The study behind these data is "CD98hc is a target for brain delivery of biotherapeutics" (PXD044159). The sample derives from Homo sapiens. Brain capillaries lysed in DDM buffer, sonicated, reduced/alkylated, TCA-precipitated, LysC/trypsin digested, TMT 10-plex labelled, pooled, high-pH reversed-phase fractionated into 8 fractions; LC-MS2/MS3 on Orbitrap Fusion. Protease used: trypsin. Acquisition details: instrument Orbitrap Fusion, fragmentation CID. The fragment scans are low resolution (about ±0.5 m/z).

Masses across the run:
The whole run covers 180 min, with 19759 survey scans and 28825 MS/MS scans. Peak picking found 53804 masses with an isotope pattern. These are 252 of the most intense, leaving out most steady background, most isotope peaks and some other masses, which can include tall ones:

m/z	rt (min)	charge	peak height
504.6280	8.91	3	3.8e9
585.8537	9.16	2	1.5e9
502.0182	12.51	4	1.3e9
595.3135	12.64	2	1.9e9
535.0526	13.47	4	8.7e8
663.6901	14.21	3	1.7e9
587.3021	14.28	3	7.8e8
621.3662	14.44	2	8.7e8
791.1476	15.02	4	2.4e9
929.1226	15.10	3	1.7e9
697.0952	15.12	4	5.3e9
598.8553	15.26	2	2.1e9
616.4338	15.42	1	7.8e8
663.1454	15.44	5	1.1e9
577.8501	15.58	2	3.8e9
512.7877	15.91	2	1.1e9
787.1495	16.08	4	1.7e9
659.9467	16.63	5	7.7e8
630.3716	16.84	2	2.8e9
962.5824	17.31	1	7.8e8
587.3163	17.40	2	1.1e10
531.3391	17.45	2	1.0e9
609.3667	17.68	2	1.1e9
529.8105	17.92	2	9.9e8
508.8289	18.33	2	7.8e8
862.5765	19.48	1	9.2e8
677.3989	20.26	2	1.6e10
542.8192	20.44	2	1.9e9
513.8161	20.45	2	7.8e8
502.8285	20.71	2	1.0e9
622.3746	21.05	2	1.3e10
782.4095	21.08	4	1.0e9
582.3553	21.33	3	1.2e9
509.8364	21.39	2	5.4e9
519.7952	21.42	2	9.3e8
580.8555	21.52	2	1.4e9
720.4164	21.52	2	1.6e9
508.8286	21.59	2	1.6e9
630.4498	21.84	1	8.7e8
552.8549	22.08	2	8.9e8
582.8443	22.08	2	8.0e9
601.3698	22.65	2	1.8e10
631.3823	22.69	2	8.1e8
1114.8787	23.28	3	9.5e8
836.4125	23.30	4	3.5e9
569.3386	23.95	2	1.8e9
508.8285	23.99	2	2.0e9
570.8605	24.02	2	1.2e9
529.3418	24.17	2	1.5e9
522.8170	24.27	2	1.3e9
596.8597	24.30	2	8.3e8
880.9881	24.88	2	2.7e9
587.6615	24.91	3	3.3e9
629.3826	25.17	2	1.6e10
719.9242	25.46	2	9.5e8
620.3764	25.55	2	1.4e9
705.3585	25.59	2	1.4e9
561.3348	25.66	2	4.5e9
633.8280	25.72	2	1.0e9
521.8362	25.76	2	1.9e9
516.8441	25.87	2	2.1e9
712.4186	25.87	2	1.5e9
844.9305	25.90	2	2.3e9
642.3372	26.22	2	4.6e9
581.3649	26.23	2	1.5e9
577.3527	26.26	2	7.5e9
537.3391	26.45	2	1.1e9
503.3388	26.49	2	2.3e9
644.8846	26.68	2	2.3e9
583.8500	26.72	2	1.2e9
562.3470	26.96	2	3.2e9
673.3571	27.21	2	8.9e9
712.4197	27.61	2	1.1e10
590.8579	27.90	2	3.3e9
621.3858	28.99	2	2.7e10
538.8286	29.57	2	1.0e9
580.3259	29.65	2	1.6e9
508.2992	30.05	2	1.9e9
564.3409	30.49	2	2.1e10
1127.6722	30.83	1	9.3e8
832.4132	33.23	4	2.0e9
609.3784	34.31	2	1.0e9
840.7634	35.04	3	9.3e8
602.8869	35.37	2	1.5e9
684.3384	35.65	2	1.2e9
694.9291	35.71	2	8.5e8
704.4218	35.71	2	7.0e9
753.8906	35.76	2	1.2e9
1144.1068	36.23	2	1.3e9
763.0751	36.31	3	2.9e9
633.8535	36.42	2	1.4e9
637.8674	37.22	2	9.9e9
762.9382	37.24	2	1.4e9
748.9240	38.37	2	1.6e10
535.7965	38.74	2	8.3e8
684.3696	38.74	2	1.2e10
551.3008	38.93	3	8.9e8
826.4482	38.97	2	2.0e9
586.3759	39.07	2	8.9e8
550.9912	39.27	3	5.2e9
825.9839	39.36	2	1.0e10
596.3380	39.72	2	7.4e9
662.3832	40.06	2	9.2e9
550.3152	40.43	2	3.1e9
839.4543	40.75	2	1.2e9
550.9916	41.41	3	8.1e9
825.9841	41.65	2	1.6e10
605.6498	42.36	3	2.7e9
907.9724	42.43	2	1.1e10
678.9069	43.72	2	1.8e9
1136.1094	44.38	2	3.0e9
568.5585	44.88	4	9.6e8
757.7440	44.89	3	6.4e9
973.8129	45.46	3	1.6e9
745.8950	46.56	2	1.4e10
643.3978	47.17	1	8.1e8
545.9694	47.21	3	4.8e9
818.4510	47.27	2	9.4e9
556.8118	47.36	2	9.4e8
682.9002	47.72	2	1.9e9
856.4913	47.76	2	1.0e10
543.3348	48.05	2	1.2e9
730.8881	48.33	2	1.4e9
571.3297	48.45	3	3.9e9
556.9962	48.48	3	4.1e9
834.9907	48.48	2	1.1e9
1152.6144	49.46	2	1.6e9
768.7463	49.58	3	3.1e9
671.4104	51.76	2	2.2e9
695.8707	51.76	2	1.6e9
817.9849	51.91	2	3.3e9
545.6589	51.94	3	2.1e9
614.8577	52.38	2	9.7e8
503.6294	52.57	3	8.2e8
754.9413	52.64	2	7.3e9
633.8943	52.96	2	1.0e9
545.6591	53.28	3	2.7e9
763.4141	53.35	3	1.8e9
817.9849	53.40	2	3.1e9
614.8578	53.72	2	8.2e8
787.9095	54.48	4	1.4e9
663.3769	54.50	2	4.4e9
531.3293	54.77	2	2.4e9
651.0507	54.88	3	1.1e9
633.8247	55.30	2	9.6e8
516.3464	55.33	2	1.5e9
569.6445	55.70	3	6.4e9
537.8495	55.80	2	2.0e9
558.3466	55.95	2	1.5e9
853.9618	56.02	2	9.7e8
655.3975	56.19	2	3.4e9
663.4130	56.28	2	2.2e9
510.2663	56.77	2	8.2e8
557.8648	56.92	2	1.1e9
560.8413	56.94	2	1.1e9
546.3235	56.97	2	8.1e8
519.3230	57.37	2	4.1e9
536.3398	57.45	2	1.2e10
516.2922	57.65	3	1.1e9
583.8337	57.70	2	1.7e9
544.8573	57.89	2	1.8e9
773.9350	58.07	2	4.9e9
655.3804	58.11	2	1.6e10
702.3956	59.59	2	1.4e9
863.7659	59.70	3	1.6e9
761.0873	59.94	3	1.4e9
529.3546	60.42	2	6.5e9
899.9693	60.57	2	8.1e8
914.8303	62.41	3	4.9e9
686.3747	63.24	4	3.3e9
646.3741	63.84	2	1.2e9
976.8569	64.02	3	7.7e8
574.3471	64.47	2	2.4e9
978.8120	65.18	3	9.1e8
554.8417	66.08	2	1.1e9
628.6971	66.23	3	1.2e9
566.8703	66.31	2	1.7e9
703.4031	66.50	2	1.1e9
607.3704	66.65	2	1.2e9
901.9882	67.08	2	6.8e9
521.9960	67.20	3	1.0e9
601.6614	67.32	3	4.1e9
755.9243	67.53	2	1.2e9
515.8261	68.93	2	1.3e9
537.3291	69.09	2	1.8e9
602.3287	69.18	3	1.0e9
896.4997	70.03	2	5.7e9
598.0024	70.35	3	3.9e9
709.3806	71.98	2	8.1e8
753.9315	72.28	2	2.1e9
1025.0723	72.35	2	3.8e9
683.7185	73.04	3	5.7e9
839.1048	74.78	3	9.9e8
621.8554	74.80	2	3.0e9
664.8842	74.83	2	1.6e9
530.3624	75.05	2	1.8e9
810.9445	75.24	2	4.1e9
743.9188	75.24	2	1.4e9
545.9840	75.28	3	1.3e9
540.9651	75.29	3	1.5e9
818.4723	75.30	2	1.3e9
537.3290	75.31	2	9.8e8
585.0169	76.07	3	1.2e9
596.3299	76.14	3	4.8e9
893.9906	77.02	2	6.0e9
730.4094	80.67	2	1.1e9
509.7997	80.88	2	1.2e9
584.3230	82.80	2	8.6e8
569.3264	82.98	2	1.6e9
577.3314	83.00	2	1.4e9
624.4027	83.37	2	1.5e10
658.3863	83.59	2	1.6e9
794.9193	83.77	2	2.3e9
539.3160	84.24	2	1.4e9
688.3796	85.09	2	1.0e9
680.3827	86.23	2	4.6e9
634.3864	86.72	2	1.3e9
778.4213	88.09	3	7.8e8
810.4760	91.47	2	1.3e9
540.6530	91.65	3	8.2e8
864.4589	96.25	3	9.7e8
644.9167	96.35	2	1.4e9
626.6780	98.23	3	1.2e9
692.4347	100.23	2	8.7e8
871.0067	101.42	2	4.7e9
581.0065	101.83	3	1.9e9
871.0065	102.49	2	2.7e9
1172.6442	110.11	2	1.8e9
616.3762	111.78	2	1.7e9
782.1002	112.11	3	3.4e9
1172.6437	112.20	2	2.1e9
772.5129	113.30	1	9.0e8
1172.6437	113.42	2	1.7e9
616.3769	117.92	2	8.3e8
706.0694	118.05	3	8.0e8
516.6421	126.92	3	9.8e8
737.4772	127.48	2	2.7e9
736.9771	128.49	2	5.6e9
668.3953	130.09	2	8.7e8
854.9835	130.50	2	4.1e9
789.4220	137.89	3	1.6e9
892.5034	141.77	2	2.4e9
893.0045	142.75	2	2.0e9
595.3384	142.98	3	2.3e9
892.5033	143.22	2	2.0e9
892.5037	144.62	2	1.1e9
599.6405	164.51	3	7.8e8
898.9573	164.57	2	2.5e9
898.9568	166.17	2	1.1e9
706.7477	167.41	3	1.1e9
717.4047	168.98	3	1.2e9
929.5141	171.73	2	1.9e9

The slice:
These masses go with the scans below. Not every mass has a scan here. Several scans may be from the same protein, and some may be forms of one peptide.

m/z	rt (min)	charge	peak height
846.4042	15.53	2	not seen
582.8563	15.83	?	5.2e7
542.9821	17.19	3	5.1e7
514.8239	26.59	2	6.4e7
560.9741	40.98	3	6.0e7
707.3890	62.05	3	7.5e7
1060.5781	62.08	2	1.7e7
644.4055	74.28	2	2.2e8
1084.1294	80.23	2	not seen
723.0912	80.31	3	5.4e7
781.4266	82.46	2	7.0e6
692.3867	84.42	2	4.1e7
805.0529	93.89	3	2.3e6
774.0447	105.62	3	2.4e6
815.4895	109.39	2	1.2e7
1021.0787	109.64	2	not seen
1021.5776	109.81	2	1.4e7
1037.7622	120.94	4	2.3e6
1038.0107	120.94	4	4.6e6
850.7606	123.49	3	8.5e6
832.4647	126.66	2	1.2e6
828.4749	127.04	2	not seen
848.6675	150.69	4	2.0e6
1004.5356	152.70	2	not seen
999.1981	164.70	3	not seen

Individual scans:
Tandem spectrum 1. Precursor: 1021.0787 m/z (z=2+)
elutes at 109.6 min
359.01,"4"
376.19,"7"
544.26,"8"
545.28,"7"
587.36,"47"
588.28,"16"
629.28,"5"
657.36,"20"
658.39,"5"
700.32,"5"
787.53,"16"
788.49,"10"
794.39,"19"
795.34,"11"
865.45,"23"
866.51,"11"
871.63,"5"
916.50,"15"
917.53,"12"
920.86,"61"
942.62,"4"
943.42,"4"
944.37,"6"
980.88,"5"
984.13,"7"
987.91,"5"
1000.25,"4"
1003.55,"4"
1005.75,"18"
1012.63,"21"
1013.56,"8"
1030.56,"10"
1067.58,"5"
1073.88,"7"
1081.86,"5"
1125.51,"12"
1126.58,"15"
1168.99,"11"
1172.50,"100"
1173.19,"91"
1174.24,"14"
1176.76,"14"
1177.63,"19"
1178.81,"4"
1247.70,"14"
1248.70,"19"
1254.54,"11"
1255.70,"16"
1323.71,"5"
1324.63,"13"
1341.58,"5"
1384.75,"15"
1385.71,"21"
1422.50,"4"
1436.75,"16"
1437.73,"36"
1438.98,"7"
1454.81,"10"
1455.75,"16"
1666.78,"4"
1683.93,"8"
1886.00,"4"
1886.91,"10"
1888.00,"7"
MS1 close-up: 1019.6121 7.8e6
Peptide matches:
1. [+229.1629]-EANIHAFIESLPNK[+229.1629] (firm)
Peak assignments:
ion	m/z
y1	376.19
b3	544.26
y3	587.36
y3 M+1	588.28
a4	629.28
b4	657.36
b4 M+1	658.39
y4	700.32
y5	787.53
y5 M+1	788.49
b5	794.39
b5 M+1	795.34
b6	865.45
b6 M+1	866.51
y6	916.50
b8	1125.51
y8	1176.76
y9	1247.70
b9	1254.54
b10-H2O	1323.71
b10-NH3	1324.63
b10	1341.58
y10	1384.75
b11-H2O	1436.75
b11-NH3	1437.73
b11	1454.81

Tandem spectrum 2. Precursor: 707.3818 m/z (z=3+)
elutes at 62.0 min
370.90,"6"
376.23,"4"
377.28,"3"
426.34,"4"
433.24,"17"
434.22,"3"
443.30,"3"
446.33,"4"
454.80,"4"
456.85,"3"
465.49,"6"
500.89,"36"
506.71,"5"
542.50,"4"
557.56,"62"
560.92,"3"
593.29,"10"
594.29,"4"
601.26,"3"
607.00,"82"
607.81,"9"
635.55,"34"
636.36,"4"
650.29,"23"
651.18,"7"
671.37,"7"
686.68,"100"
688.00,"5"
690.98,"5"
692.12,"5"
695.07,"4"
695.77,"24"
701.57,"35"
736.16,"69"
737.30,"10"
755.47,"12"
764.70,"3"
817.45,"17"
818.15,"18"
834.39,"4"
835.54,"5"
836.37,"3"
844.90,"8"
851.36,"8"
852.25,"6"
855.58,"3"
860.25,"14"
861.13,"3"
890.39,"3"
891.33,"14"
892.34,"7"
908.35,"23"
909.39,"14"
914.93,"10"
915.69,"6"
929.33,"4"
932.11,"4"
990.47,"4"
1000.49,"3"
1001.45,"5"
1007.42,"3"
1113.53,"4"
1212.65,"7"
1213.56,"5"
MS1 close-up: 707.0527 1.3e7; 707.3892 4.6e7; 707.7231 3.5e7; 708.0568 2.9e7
Peptide matches:
1. [+229.1629]-VQSGQTVALVGNSGC[+57.0215]GK[+229.1629] (good)
Peak assignments:
ion	m/z
y1	376.23
y2	433.24
y2 M+1	434.22
b8++	500.89
b9++	557.56
y9++	560.92
y3	593.29
y3 M+1	594.29
b4	601.26
b10++	607.00
b11++	635.55
y4	650.29
y4 M+1	651.18
p-H2O+++	701.57
b13++	736.16
y5	737.30
b14-H2O++	755.47
y6-NH3	834.39
b15++	844.90
y6	851.36
y7-H2O	890.39
y7-NH3	891.33
y7-NH3 M+1	892.34
y7	908.35
y7 M+1	909.39
y8-NH3	990.47
b8	1000.49
y8	1007.42
b9	1113.53
b10	1212.65
b10 M+1	1213.56

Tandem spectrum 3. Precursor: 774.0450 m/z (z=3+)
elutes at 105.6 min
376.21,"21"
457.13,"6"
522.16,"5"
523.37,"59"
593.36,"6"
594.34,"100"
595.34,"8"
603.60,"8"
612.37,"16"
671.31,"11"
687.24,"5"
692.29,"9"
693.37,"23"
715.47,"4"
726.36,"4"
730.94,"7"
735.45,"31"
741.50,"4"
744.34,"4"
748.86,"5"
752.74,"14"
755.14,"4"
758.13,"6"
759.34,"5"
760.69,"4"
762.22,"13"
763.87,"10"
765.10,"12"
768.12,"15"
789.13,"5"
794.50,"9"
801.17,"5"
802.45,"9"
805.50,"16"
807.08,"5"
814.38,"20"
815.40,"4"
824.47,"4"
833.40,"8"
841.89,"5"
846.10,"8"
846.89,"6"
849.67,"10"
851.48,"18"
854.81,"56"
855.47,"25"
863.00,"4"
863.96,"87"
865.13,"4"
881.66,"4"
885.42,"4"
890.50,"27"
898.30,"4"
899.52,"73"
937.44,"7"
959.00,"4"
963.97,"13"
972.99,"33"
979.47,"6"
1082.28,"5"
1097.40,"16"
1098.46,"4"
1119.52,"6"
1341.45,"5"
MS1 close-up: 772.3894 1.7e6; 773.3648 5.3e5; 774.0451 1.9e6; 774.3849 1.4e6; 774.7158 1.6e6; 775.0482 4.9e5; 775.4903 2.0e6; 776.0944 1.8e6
Peptide matches:
1. GWGPHC[+57.0215]EIC[+57.0215]PFQGTVAFK[+229.1629] (firm)
Peak assignments:
ion	m/z
y1	376.21
y2	523.37
y3	594.34
y3 M+1	595.34
y9++	612.37
b11++	671.31
y10++	692.29
y4	693.37
b12-H2O++	726.36
b12++	735.45
y11++	748.86
b13++	763.87
p-H2O+++	768.12
y5	794.50
b14-H2O++	805.50
b14++	814.38
y6-H2O	833.40
y6	851.48
b15-H2O++	854.81
b15++	863.96
b16-H2O++	890.50
b16++	899.52
b8	937.44
b17-H2O++	963.97
b17++	972.99
y7	979.47
b9	1097.40
b9 M+1	1098.46
b11	1341.45

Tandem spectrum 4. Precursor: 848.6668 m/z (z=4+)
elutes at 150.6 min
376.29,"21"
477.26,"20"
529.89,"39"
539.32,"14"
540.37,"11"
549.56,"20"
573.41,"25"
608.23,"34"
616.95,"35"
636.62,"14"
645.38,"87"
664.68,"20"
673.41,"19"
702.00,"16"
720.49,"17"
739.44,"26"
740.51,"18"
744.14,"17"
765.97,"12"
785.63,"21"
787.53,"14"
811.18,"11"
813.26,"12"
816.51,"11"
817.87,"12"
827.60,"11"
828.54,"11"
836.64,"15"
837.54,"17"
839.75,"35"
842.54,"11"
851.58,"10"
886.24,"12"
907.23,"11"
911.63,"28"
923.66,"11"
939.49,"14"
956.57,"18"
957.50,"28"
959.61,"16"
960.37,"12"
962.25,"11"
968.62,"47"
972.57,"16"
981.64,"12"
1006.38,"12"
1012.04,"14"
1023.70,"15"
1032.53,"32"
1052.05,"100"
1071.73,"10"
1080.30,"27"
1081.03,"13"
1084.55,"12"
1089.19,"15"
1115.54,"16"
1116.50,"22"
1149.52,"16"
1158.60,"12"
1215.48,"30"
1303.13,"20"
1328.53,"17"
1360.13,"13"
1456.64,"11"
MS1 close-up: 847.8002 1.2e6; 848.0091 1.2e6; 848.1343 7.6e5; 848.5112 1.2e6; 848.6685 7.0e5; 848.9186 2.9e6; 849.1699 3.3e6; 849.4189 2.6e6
Peptide matches:
1. [+229.1629]-EGYC[+57.0215]FTEVLQNMC[+57.0215]QIGSSN[+0.9840]RNPVTK[+229.1629] (fair)
2. [+229.1629]-EGYC[+57.0215]FTEVLQNMC[+57.0215]QIGSSNRN[+0.9840]PVTK[+229.1629] (speculative)
The fragments leave the site open.
Peak assignments for the first candidate:
ion	m/z
y1	376.29
y2	477.26
y7++	529.89
y8++	573.41
y14+++ or b8++	608.23
y9++	616.95
y10++	645.38
y4	673.41
y11++	702.00
y12++	765.97
y5	787.53
b12-H2O++	842.54
b12++	851.58
y14++	911.63
y15++	968.62
y24+++	1012.04
y16++	1032.53
b15++	1052.05
y17++	1089.19
b7	1116.50
b18-H2O++	1158.60
b8	1215.48
b20++	1303.13
b9	1328.53
b21++	1360.13
b10	1456.64

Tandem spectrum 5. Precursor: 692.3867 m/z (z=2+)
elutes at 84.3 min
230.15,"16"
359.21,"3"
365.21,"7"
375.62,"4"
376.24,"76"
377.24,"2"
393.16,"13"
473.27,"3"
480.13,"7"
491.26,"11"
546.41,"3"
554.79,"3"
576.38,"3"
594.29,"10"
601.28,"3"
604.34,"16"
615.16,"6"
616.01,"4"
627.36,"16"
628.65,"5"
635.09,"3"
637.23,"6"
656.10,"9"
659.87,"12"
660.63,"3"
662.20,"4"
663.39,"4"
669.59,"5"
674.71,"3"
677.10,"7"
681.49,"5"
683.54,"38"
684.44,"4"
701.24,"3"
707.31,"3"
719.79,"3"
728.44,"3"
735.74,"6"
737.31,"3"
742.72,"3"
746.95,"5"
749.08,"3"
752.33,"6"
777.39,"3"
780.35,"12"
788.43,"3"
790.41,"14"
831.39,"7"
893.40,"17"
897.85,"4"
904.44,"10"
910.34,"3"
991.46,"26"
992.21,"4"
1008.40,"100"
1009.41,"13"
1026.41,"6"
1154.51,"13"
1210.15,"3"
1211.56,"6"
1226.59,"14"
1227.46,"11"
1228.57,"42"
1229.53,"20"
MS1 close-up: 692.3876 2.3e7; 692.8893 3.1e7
Peptide matches:
1. [+229.1629]-YSNWLDK[+229.1629] (firm)
Peak assignments:
ion	m/z
y1-NH3	359.21
a1	365.21
y1	376.24
y1 M+1	377.24
b1	393.16
y2-H2O	473.27
b2	480.13
y2	491.26
b3-H2O	576.38
b3	594.29
y3	604.34
p-H2O++	683.54
a4	752.33
b4	780.35
y4	790.41
b5	893.40
y5	904.44
y6	991.46
b6	1008.40
b6 M+1	1009.41

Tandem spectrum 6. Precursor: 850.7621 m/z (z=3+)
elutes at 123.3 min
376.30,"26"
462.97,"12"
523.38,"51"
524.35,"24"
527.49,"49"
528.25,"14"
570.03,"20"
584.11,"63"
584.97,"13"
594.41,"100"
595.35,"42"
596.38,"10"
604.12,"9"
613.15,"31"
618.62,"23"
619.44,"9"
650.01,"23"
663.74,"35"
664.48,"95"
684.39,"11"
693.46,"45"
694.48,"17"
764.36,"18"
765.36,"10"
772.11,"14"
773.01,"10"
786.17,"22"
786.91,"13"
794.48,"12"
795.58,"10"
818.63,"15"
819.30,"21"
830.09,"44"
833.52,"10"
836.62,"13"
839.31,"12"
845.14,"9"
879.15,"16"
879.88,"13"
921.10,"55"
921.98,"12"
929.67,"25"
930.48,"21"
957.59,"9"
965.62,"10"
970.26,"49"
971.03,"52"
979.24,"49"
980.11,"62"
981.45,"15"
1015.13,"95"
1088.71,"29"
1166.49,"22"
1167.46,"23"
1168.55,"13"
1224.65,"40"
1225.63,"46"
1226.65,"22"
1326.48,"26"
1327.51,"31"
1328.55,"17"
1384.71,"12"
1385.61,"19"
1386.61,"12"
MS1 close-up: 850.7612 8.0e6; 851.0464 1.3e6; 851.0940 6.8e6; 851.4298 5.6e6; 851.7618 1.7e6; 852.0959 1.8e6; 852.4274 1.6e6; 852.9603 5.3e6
Against scan 3, the neutral mass is about 230.15 Da heavier. Shared peaks include that scan's y1, y2, y3, y4 and y5. Moved by the same mass, divided by the ion's charge: that scan's b11++ to 786.17, b13++ to 879.15, b14++ to 929.67, b15++ to 979.24.
Peptide matches:
1. [+229.1629]-GWGPHC[+57.0215]EIC[+57.0215]PFQ[+0.9840]GTVAFK[+229.1629] (firm)
Peak assignments:
ion	m/z
y1	376.30
b6++	462.97
y2	523.38
b7++	527.49
b8++	584.11
y3	594.41
y3 M+1	595.35
y9++	613.15
b9++	663.74
y4	693.46
y4 M+1	694.48
b5	764.36
b5 M+1	765.36
b11++	786.17
y5	794.48
y6-H2O	833.52
b13++	879.15
b14++	929.67
b15++	979.24
b8	1166.49
y9	1224.65
b9	1326.48
y10	1384.71

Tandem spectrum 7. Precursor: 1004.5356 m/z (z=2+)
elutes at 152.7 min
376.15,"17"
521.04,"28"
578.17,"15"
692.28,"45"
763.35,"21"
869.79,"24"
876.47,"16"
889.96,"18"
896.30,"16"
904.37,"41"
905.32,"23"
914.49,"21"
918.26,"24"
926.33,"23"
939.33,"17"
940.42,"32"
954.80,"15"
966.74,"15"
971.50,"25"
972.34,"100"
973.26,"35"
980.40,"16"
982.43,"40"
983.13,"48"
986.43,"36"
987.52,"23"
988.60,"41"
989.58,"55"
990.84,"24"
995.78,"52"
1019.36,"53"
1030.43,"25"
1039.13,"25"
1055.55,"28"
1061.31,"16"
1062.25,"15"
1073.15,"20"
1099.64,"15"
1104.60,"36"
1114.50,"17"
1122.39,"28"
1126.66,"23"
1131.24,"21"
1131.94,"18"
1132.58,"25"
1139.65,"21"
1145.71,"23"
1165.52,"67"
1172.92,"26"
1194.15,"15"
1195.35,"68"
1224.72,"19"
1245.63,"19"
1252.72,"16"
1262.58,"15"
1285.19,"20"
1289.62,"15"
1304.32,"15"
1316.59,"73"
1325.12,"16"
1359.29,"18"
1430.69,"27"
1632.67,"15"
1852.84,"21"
Peptide matches:
1. [+229.1629]-NSFNPDDIINC[+57.0215]LK[+229.1629] (firm)
Peak assignments:
ion	m/z
y1	376.15
b3	578.17
b4	692.28
y4	763.35
y5	876.47
b6	904.37
b6 M+1	905.32
y6-H2O	971.50
y6	989.58
p-H2O++	995.78
b7	1019.36
y7	1104.60
b8-H2O	1114.50
b8	1132.58
b9	1245.63
y9	1316.59
y10	1430.69
b12	1632.67

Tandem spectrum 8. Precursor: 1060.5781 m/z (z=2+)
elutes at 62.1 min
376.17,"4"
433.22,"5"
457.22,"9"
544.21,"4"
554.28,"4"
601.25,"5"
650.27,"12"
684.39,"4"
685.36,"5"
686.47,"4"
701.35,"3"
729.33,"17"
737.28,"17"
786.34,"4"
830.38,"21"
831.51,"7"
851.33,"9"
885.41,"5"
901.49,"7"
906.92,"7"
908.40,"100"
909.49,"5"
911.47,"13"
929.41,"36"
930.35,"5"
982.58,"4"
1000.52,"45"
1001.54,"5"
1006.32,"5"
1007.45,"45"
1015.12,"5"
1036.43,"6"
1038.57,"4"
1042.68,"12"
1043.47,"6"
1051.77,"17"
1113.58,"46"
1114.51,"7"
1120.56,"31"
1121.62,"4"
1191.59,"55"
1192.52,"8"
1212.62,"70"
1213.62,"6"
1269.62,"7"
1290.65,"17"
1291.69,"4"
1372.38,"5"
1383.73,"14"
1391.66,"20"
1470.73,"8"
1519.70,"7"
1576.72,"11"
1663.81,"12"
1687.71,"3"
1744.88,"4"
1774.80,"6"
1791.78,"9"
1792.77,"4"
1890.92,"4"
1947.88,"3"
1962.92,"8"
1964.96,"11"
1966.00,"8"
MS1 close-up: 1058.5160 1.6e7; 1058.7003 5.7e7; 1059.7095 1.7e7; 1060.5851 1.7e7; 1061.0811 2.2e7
Same neutral mass as scan 2, in a different charge state and at about the same time. The peaks in common include scan 2's b10, y1, y2, y4, y5, y6, y7 and y8.
Peptide matches:
1. [+229.1629]-VQSGQTVALVGNSGC[+57.0215]GK[+229.1629] (firm)
Peak assignments:
ion	m/z
y1	376.17
y2	433.22
b2	457.22
b3	544.21
b4	601.25
y4	650.27
a5	701.35
b5	729.33
y5	737.28
b6	830.38
b6 M+1	831.51
y6	851.33
a7	901.49
y7	908.40
y7 M+1	909.49
b7-H2O	911.47
b7	929.41
b7 M+1	930.35
b8-H2O	982.58
b8	1000.52
b8 M+1	1001.54
y8	1007.45
p-H2O++	1051.77
b9	1113.58
b9 M+1	1114.51
y9	1120.56
y9 M+1	1121.62
y10	1191.59
y10 M+1	1192.52
b10	1212.62
b10 M+1	1213.62
b11	1269.62
y11	1290.65
y11 M+1	1291.69
b12	1383.73
y12	1391.66
b13	1470.73
y13	1519.70
y14	1576.72
y15	1663.81
b15	1687.71
b16	1744.88
y16-NH3	1774.80
y16	1791.78
y16 M+1	1792.77

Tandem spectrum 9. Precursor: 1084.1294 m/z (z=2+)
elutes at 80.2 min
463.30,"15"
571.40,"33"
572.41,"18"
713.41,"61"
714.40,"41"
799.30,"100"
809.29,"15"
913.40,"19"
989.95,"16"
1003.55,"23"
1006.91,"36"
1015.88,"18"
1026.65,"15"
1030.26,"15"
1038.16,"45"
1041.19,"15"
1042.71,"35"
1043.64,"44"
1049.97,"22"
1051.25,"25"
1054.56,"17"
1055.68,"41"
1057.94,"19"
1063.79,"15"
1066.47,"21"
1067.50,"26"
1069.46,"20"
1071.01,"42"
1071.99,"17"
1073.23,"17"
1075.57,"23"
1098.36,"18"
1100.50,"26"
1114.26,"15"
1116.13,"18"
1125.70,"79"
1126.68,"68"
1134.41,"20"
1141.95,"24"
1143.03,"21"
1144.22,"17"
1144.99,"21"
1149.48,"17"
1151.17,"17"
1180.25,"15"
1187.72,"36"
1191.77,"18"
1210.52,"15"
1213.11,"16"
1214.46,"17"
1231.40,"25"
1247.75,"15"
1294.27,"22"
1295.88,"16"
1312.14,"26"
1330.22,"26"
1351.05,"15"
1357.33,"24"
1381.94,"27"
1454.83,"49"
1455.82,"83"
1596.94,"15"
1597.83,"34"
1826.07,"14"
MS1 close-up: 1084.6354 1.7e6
Peptide matches:
1. [+229.1629]-IIDNK[+229.1629]PSIDSYSK[+229.1629] (good)
Peak assignments:
ion	m/z
y2	463.30
b3	571.40
y4	713.41
y10++	799.30
b5	1042.71
y8	1125.70
y8 M+1	1126.68
b9	1454.83
y10	1596.94

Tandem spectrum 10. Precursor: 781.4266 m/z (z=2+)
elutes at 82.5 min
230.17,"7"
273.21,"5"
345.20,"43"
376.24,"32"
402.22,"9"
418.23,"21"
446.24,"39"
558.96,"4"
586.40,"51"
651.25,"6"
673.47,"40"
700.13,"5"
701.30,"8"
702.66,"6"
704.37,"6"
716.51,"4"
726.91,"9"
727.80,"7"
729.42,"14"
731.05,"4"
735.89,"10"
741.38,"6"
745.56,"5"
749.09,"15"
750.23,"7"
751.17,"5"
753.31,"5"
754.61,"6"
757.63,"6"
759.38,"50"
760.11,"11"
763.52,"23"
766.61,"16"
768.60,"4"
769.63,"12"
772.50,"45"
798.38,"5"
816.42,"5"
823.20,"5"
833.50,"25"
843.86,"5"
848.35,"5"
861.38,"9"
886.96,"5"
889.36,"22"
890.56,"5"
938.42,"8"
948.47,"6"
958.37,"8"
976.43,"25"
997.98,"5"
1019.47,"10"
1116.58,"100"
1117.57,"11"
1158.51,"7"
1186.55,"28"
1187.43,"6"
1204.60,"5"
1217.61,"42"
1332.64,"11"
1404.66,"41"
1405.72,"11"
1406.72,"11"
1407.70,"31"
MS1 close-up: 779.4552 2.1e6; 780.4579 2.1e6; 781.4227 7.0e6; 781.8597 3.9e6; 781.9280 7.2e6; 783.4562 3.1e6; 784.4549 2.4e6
Peptide matches:
1. [+229.1629]-DTPWC[+57.0215]SPIK[+229.1629] (firm)
Peak assignments:
ion	m/z
b1	345.20
y1	376.24
a2	418.23
b2	446.24
y7++	558.96
y3	586.40
y4	673.47
b4	729.42
p-H2O++	772.50
y5-NH3	816.42
y5	833.50
a5	861.38
b5	889.36
a6	948.47
b6-H2O	958.37
b6	976.43
y6	1019.47
y7	1116.58
y7 M+1	1117.57
a8	1158.51
b8	1186.55
b8 M+1	1187.43
y8	1217.61

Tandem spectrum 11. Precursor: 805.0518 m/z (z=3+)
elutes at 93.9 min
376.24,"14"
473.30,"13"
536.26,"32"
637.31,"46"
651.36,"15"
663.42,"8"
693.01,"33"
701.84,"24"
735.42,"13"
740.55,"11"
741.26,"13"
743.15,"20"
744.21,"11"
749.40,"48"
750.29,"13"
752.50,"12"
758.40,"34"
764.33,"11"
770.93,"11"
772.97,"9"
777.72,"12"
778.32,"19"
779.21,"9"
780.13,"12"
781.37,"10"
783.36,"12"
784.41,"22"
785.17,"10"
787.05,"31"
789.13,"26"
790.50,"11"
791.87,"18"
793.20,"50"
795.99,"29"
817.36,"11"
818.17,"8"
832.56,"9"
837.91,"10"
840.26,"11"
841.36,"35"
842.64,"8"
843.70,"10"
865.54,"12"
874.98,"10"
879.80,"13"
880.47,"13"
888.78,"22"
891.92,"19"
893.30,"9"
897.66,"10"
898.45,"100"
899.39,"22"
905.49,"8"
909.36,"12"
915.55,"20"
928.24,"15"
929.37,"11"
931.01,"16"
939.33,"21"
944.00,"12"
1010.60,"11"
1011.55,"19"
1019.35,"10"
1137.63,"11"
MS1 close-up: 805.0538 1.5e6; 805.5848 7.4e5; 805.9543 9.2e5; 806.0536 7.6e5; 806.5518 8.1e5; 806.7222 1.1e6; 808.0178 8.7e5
Peptide matches:
1. QHNC[+57.0215]QFLC[+57.0215]VNTIGGFTC[+57.0215]K[+229.1629] (good)
2. QHNC[+57.0215]QFLC[+57.0215]VNTLGGFTC[+57.0215]K[+229.1629] (speculative)
The sequence fits with Ile and with Leu.
Peak assignments for the first candidate:
ion	m/z
y1	376.24
y2	536.26
y3	637.31
b10++	651.36
y10++	663.42
b11-H2O++	693.01
b11++	701.84
b12-H2O++	749.40
b12++	758.40
y4	784.41
b13++	787.05
y5	841.36
b15++	888.78
y6	898.45
y6 M+1	899.39
b16++	939.33
y7	1011.55
b17++	1019.35

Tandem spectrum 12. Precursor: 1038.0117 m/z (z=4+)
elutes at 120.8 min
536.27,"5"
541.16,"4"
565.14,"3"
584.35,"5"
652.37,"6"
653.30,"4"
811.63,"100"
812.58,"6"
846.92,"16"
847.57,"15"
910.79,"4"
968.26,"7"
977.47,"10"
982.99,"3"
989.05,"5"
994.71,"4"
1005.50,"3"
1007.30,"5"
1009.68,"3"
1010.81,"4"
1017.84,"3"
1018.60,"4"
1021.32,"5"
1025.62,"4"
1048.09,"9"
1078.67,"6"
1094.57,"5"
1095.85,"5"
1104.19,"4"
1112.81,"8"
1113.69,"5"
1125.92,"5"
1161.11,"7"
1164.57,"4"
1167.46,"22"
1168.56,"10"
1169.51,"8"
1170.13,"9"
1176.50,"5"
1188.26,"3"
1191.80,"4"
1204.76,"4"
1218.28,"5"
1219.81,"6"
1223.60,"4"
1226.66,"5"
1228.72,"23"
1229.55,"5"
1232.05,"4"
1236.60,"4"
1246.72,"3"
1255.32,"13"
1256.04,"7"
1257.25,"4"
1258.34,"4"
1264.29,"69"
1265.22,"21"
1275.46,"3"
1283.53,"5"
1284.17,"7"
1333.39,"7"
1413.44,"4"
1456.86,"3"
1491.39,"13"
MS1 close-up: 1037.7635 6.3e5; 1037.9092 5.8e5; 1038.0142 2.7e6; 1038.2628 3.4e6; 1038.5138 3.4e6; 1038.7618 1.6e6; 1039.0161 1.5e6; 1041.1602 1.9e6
Peptide matches:
1. [+229.1629]-TGYTPDITGTSC[+57.0215]VDLNEC[+57.0215]NQAPK[+229.1629]PC[+57.0215]NFIC[+57.0215]K[+229.1629] picked at isotope +1 (good)
Peak assignments:
ion	m/z
y2	536.27
b4	652.37
b4 M+1	653.30
y9++	811.63
y10++	846.92
b7	977.47
y13++	1048.09
b8	1078.67
y14++	1112.81
b19++	1164.57
y7	1167.46
y7 M+1	1168.56
b20++	1228.72
b10	1236.60
b21-H2O++	1255.32
b21++	1264.29
y18++	1333.39
y20++	1456.86
b23++	1491.39

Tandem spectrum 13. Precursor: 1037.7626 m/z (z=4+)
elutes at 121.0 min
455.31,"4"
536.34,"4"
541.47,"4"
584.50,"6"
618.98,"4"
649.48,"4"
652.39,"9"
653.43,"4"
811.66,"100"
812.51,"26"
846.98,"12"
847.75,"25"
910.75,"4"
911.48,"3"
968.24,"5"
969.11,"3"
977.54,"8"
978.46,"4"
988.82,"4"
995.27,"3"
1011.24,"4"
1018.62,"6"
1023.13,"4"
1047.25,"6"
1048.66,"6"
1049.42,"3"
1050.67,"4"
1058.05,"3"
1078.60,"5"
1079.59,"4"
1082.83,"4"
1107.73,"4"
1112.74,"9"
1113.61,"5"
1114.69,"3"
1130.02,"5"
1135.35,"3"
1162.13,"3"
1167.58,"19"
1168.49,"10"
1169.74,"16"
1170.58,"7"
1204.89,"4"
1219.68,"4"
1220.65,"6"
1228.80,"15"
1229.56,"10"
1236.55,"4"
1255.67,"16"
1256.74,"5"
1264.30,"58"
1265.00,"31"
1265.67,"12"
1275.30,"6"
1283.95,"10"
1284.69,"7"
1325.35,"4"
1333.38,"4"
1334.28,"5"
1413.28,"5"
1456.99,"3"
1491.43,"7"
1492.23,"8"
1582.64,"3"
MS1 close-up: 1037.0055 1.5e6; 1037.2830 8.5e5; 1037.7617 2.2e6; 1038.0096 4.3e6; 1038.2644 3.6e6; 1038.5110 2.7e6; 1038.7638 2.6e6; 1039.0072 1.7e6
Peptide matches:
1. [+229.1629]-TGYTPDITGTSC[+57.0215]VDLNEC[+57.0215]NQAPK[+229.1629]PC[+57.0215]NFIC[+57.0215]K[+229.1629] (firm)
Peak assignments:
ion	m/z
y2	536.34
y3	649.48
b4	652.39
b4 M+1	653.43
y9++	811.66
y10++	846.98
b7	977.54
b7 M+1	978.46
b8	1078.60
b8 M+1	1079.59
y14++	1112.74
y7	1167.58
y7 M+1	1168.49
y15++	1169.74
b20++	1228.80
b10	1236.55
b21++	1264.30
y17++	1283.95
y18++	1333.38
y19++	1413.28
y20++	1456.99
b23++	1491.43
b13	1582.64

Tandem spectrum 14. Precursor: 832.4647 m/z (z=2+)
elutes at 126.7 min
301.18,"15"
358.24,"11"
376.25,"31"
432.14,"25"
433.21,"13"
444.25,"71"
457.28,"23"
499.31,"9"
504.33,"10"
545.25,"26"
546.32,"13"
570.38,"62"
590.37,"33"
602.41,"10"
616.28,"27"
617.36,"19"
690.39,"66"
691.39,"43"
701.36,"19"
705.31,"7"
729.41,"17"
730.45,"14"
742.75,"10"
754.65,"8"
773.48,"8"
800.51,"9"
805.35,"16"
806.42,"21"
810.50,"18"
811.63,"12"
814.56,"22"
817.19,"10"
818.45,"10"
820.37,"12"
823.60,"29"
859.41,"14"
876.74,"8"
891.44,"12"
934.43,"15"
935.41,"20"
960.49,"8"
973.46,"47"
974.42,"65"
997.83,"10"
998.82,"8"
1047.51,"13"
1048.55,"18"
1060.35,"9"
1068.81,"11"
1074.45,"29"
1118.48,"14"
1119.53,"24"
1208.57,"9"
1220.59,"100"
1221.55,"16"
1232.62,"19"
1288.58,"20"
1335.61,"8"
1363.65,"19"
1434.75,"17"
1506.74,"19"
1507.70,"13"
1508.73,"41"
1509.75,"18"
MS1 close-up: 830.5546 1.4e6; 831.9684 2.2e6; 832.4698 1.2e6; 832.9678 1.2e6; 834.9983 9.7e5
Peptide matches: no peptide assigned

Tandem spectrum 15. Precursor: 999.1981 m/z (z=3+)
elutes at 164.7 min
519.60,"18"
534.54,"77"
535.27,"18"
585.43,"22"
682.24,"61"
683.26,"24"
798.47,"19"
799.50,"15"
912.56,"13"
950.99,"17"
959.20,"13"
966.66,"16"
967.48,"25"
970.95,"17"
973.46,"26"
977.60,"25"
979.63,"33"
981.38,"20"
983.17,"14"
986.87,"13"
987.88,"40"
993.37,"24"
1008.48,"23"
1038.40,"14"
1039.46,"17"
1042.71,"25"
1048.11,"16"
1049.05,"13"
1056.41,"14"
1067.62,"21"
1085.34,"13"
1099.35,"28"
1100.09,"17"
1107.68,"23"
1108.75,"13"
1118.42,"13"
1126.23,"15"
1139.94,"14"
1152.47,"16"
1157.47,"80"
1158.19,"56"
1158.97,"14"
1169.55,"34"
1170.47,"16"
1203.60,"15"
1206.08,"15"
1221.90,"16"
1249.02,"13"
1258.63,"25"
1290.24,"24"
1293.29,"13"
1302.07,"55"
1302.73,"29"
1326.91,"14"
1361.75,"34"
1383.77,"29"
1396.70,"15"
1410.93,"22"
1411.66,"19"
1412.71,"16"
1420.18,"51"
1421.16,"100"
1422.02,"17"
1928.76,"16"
Peptide matches:
1. [+229.1629]-YSSDVQEMILSSATADRIPIAVSGVR picked at isotope +1 (tentative)
Peak assignments:
ion	m/z
y10++	534.54
b8++	585.43
b4	682.24
b4 M+1	683.26
y8	798.47
b7	1038.40
b17++	1042.71
y10	1067.62
b18++	1099.35
y21++	1107.68
b8-NH3	1152.47
y22++	1157.47
b8	1169.55
b8 M+1	1170.47
y24++	1258.63
y25++	1302.07
b25++	1410.93

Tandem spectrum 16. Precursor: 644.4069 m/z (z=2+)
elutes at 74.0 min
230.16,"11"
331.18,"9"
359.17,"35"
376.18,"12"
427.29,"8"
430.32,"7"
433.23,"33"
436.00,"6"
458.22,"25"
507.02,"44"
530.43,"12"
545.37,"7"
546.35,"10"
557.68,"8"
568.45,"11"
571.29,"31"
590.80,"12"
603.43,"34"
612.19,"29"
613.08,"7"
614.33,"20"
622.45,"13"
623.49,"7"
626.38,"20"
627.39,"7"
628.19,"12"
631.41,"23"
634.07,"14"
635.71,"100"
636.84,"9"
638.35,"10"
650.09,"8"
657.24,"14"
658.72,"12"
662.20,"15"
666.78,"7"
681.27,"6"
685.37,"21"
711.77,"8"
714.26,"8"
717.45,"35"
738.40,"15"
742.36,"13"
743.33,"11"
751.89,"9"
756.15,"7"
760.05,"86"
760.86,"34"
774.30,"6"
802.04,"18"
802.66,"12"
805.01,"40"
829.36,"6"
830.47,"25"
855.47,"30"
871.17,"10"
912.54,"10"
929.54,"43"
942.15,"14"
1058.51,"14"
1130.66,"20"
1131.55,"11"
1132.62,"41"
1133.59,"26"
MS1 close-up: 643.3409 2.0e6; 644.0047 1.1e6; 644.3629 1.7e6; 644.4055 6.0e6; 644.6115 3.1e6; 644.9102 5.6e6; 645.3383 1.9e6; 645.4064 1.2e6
Peptide matches:
1. [+229.1629]-EVLNGLGK[+229.1629] (firm)
Peak assignments:
ion	m/z
a1	331.18
b1	359.17
y1	376.18
a2	430.32
y2	433.23
b2	458.22
y3	546.35
b3	571.29
y4	603.43
p-H2O++	635.71
b4	685.37
y5	717.45
b5	742.36
y6	830.47
b6	855.47
b7 or y7-NH3	912.54
y7	929.54

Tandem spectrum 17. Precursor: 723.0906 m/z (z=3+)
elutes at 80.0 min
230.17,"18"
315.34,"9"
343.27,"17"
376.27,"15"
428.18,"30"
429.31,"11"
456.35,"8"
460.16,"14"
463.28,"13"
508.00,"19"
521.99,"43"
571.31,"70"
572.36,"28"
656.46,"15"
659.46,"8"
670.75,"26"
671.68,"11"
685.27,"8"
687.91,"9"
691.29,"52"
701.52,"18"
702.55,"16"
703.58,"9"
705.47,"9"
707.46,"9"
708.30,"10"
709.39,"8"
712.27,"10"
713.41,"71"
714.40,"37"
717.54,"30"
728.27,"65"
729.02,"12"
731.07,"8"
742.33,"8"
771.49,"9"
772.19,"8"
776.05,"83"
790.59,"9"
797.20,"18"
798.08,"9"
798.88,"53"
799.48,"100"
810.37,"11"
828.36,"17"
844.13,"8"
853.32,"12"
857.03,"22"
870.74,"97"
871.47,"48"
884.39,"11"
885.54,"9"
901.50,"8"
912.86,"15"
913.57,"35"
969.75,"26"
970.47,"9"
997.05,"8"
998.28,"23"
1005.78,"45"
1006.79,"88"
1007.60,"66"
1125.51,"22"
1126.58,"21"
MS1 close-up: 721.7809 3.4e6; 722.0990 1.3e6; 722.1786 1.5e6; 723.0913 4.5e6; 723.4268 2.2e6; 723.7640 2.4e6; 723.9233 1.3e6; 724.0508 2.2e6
Same neutral mass as scan 9, in a different charge state and at about the same time. Recurring here: that scan's b3, y2, y4, y8 and y10++.
Peptide matches:
1. [+229.1629]-IIDNK[+229.1629]PSIDSYSK[+229.1629] (firm)
Peak assignments:
ion	m/z
a1	315.34
b1	343.27
y1	376.27
a2	428.18
b2	456.35
y2	463.28
b5++	521.99
b3	571.31
b3 M+1	572.36
b8++	670.75
b4	685.27
y4	713.41
y4 M+1	714.40
b9++	728.27
y9++	742.33
b10++	771.49
y10++	798.88
y5-H2O	810.37
y5	828.36
b11-H2O++	844.13
b11++	853.32
y12++	912.86
y8	1125.51

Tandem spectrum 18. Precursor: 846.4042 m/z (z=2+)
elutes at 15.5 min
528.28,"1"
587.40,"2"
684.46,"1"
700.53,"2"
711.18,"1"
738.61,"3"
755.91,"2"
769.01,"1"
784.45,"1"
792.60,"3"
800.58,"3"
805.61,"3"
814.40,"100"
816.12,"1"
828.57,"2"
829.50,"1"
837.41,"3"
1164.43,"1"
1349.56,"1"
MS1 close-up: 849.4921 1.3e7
Peptide matches:
1. [+229.1629]-IGQGHC[+57.0215]VSGM[+15.9949]GMGR (speculative)
2. [+229.1629]-IGQGHC[+57.0215]VSGMGM[+15.9949]GR (speculative)
The fragments leave the site open.
Peak assignments for the first candidate:
ion	m/z
b3	528.28
p-H2O++	837.41

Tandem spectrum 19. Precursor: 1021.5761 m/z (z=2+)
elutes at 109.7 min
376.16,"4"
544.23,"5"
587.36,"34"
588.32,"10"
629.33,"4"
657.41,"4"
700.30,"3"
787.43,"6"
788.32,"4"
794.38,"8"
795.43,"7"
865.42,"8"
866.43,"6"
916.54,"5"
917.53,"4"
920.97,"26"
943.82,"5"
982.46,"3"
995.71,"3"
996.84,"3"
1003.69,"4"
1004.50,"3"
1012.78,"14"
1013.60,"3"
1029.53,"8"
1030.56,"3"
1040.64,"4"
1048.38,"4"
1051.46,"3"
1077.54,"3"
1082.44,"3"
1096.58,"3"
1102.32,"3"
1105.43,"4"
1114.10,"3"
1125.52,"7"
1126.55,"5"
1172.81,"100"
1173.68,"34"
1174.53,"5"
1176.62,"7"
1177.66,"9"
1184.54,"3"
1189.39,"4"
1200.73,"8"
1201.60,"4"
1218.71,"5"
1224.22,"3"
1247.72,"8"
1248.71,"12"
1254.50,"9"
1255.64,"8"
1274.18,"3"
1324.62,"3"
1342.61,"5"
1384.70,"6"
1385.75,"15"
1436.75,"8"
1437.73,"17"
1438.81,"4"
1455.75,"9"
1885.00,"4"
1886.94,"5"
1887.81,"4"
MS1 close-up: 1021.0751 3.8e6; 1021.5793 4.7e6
Peptide matches: no reliable match

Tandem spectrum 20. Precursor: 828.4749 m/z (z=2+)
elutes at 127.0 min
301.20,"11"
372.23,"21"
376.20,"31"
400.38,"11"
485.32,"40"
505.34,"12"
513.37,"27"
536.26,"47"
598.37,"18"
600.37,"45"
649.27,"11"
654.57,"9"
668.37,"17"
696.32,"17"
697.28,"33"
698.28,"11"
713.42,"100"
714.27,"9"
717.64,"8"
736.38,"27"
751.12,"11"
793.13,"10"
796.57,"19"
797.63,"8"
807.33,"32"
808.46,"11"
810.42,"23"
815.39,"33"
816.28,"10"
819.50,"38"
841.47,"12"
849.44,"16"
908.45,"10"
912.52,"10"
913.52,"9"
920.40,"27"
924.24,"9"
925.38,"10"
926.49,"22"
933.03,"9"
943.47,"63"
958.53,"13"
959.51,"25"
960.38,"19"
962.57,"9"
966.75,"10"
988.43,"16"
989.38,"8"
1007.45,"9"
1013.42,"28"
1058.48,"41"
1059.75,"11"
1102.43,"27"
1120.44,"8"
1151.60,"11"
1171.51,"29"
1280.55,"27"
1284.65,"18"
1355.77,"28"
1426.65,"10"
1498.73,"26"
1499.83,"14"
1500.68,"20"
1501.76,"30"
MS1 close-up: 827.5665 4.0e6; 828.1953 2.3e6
Peptide matches:
1. [+229.1629]-AALLDQFYEK[+229.1629] (firm)
Peak assignments:
ion	m/z
b1	301.20
b2	372.23
y1	376.20
b3	485.32
y2	505.34
b4	598.37
y3	668.37
b5	713.42
b5 M+1	714.27
y4	815.39
y4 M+1	816.28
p-H2O++	819.50
b6	841.47
y5	943.47
b7	988.43
b7 M+1	989.38
y6	1058.48
b8	1151.60
y7	1171.51
b9	1280.55
y8	1284.65
y9	1355.77

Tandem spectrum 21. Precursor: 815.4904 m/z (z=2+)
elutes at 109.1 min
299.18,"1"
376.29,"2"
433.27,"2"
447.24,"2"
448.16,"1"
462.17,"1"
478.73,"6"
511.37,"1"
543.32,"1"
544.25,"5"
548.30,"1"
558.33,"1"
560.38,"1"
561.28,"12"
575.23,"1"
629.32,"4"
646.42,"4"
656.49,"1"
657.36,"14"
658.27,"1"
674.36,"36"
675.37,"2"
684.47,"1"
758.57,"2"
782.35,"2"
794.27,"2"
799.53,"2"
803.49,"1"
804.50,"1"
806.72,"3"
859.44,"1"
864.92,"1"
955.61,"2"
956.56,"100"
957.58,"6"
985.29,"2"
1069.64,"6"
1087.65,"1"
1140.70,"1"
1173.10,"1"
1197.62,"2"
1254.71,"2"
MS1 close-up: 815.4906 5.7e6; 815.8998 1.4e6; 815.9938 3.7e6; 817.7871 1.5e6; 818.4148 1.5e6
Peptide matches:
1. YVINAIPPTLTAK[+229.1629] (firm)
Peak assignments:
ion	m/z
y7++	478.73
b5-NH3	544.25
y3	548.30
b5	561.28
a6	646.42
b6-NH3	657.36
b6-NH3 M+1	658.27
b6	674.36
b6 M+1	675.37
y7	956.56
y7 M+1	957.58
y8	1069.64

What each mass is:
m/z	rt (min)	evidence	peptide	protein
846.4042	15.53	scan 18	[+229.1629]-IGQGHC[+57.0215]VSGM[+15.9949]GMGR (only a guess)	FBN1, if the peptide is right
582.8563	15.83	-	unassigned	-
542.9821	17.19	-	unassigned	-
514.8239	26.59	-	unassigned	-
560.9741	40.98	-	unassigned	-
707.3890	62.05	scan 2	[+229.1629]-VQSGQTVALVGNSGC[+57.0215]GK[+229.1629]	ABCB1
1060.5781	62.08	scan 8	[+229.1629]-VQSGQTVALVGNSGC[+57.0215]GK[+229.1629]	ABCB1
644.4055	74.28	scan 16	[+229.1629]-EVLNGLGK[+229.1629]	MAOA
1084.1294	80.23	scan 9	[+229.1629]-IIDNK[+229.1629]PSIDSYSK[+229.1629]	ABCB1
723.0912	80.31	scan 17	[+229.1629]-IIDNK[+229.1629]PSIDSYSK[+229.1629]	ABCB1
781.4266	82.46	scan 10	[+229.1629]-DTPWC[+57.0215]SPIK[+229.1629]	SRPX
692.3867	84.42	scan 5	[+229.1629]-YSNWLDK[+229.1629]	ABCB1
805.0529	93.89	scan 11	QHNC[+57.0215]QFLC[+57.0215]VNTIGGFTC[+57.0215]K[+229.1629]	FBN1 (or a close relative)
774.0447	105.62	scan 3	GWGPHC[+57.0215]EIC[+57.0215]PFQGTVAFK[+229.1629]	FBN1
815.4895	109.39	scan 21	YVINAIPPTLTAK[+229.1629]	MAOA
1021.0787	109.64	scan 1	[+229.1629]-EANIHAFIESLPNK[+229.1629]	ABCB1
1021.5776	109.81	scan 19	unassigned	-
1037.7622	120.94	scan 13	[+229.1629]-TGYTPDITGTSC[+57.0215]VDLNEC[+57.0215]NQAPK[+229.1629]PC[+57.0215]NFIC[+57.0215]K[+229.1629]	FBN1
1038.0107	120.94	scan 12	[+229.1629]-TGYTPDITGTSC[+57.0215]VDLNEC[+57.0215]NQAPK[+229.1629]PC[+57.0215]NFIC[+57.0215]K[+229.1629] picked at isotope +1	FBN1
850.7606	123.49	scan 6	[+229.1629]-GWGPHC[+57.0215]EIC[+57.0215]PFQ[+0.9840]GTVAFK[+229.1629]	FBN1
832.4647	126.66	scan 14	unassigned	-
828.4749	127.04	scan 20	[+229.1629]-AALLDQFYEK[+229.1629]	SRPX
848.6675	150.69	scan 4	[+229.1629]-EGYC[+57.0215]FTEVLQNMC[+57.0215]QIGSSN[+0.9840]RNPVTK[+229.1629] (site uncertain)	FBN1
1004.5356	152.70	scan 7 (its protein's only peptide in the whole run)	[+229.1629]-NSFNPDDIINC[+57.0215]LK[+229.1629]	TGFBRAP1 (rests on one peptide)
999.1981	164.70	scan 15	[+229.1629]-YSSDVQEMILSSATADRIPIAVSGVR picked at isotope +1 (uncertain)	GCN1, if the peptide is right

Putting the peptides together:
- Scans 1, 2, 5, 8, 9 and 17: 4 peptides of ATP-dependent translocase ABCB1 (ABCB1, P08183). These scans cover residues 42-48, 368-380, 417-433 and 1151-1164 of its 1280 residues.
- Scans 3, 4, 6, 11, 12 and 13: 4 peptides of Fibrillin-1 (FBN1, P35555). These scans cover residues 2336-2360, 2370-2387, 2431-2460 and 2493-2510 of its 2871 residues. 1 of the peptides could also come from a close relative. Scan 18 may belong here too.
- Scans 10 and 20: 2 peptides of Sushi repeat-containing protein SRPX (SRPX, P78539). These scans cover residues 53-61 and 330-339 of its 464 residues.
- Scans 16 and 21: 2 peptides of Amine oxidase [flavin-containing] A (MAOA, P21397). These scans cover residues 268-280 and 458-465 of its 527 residues.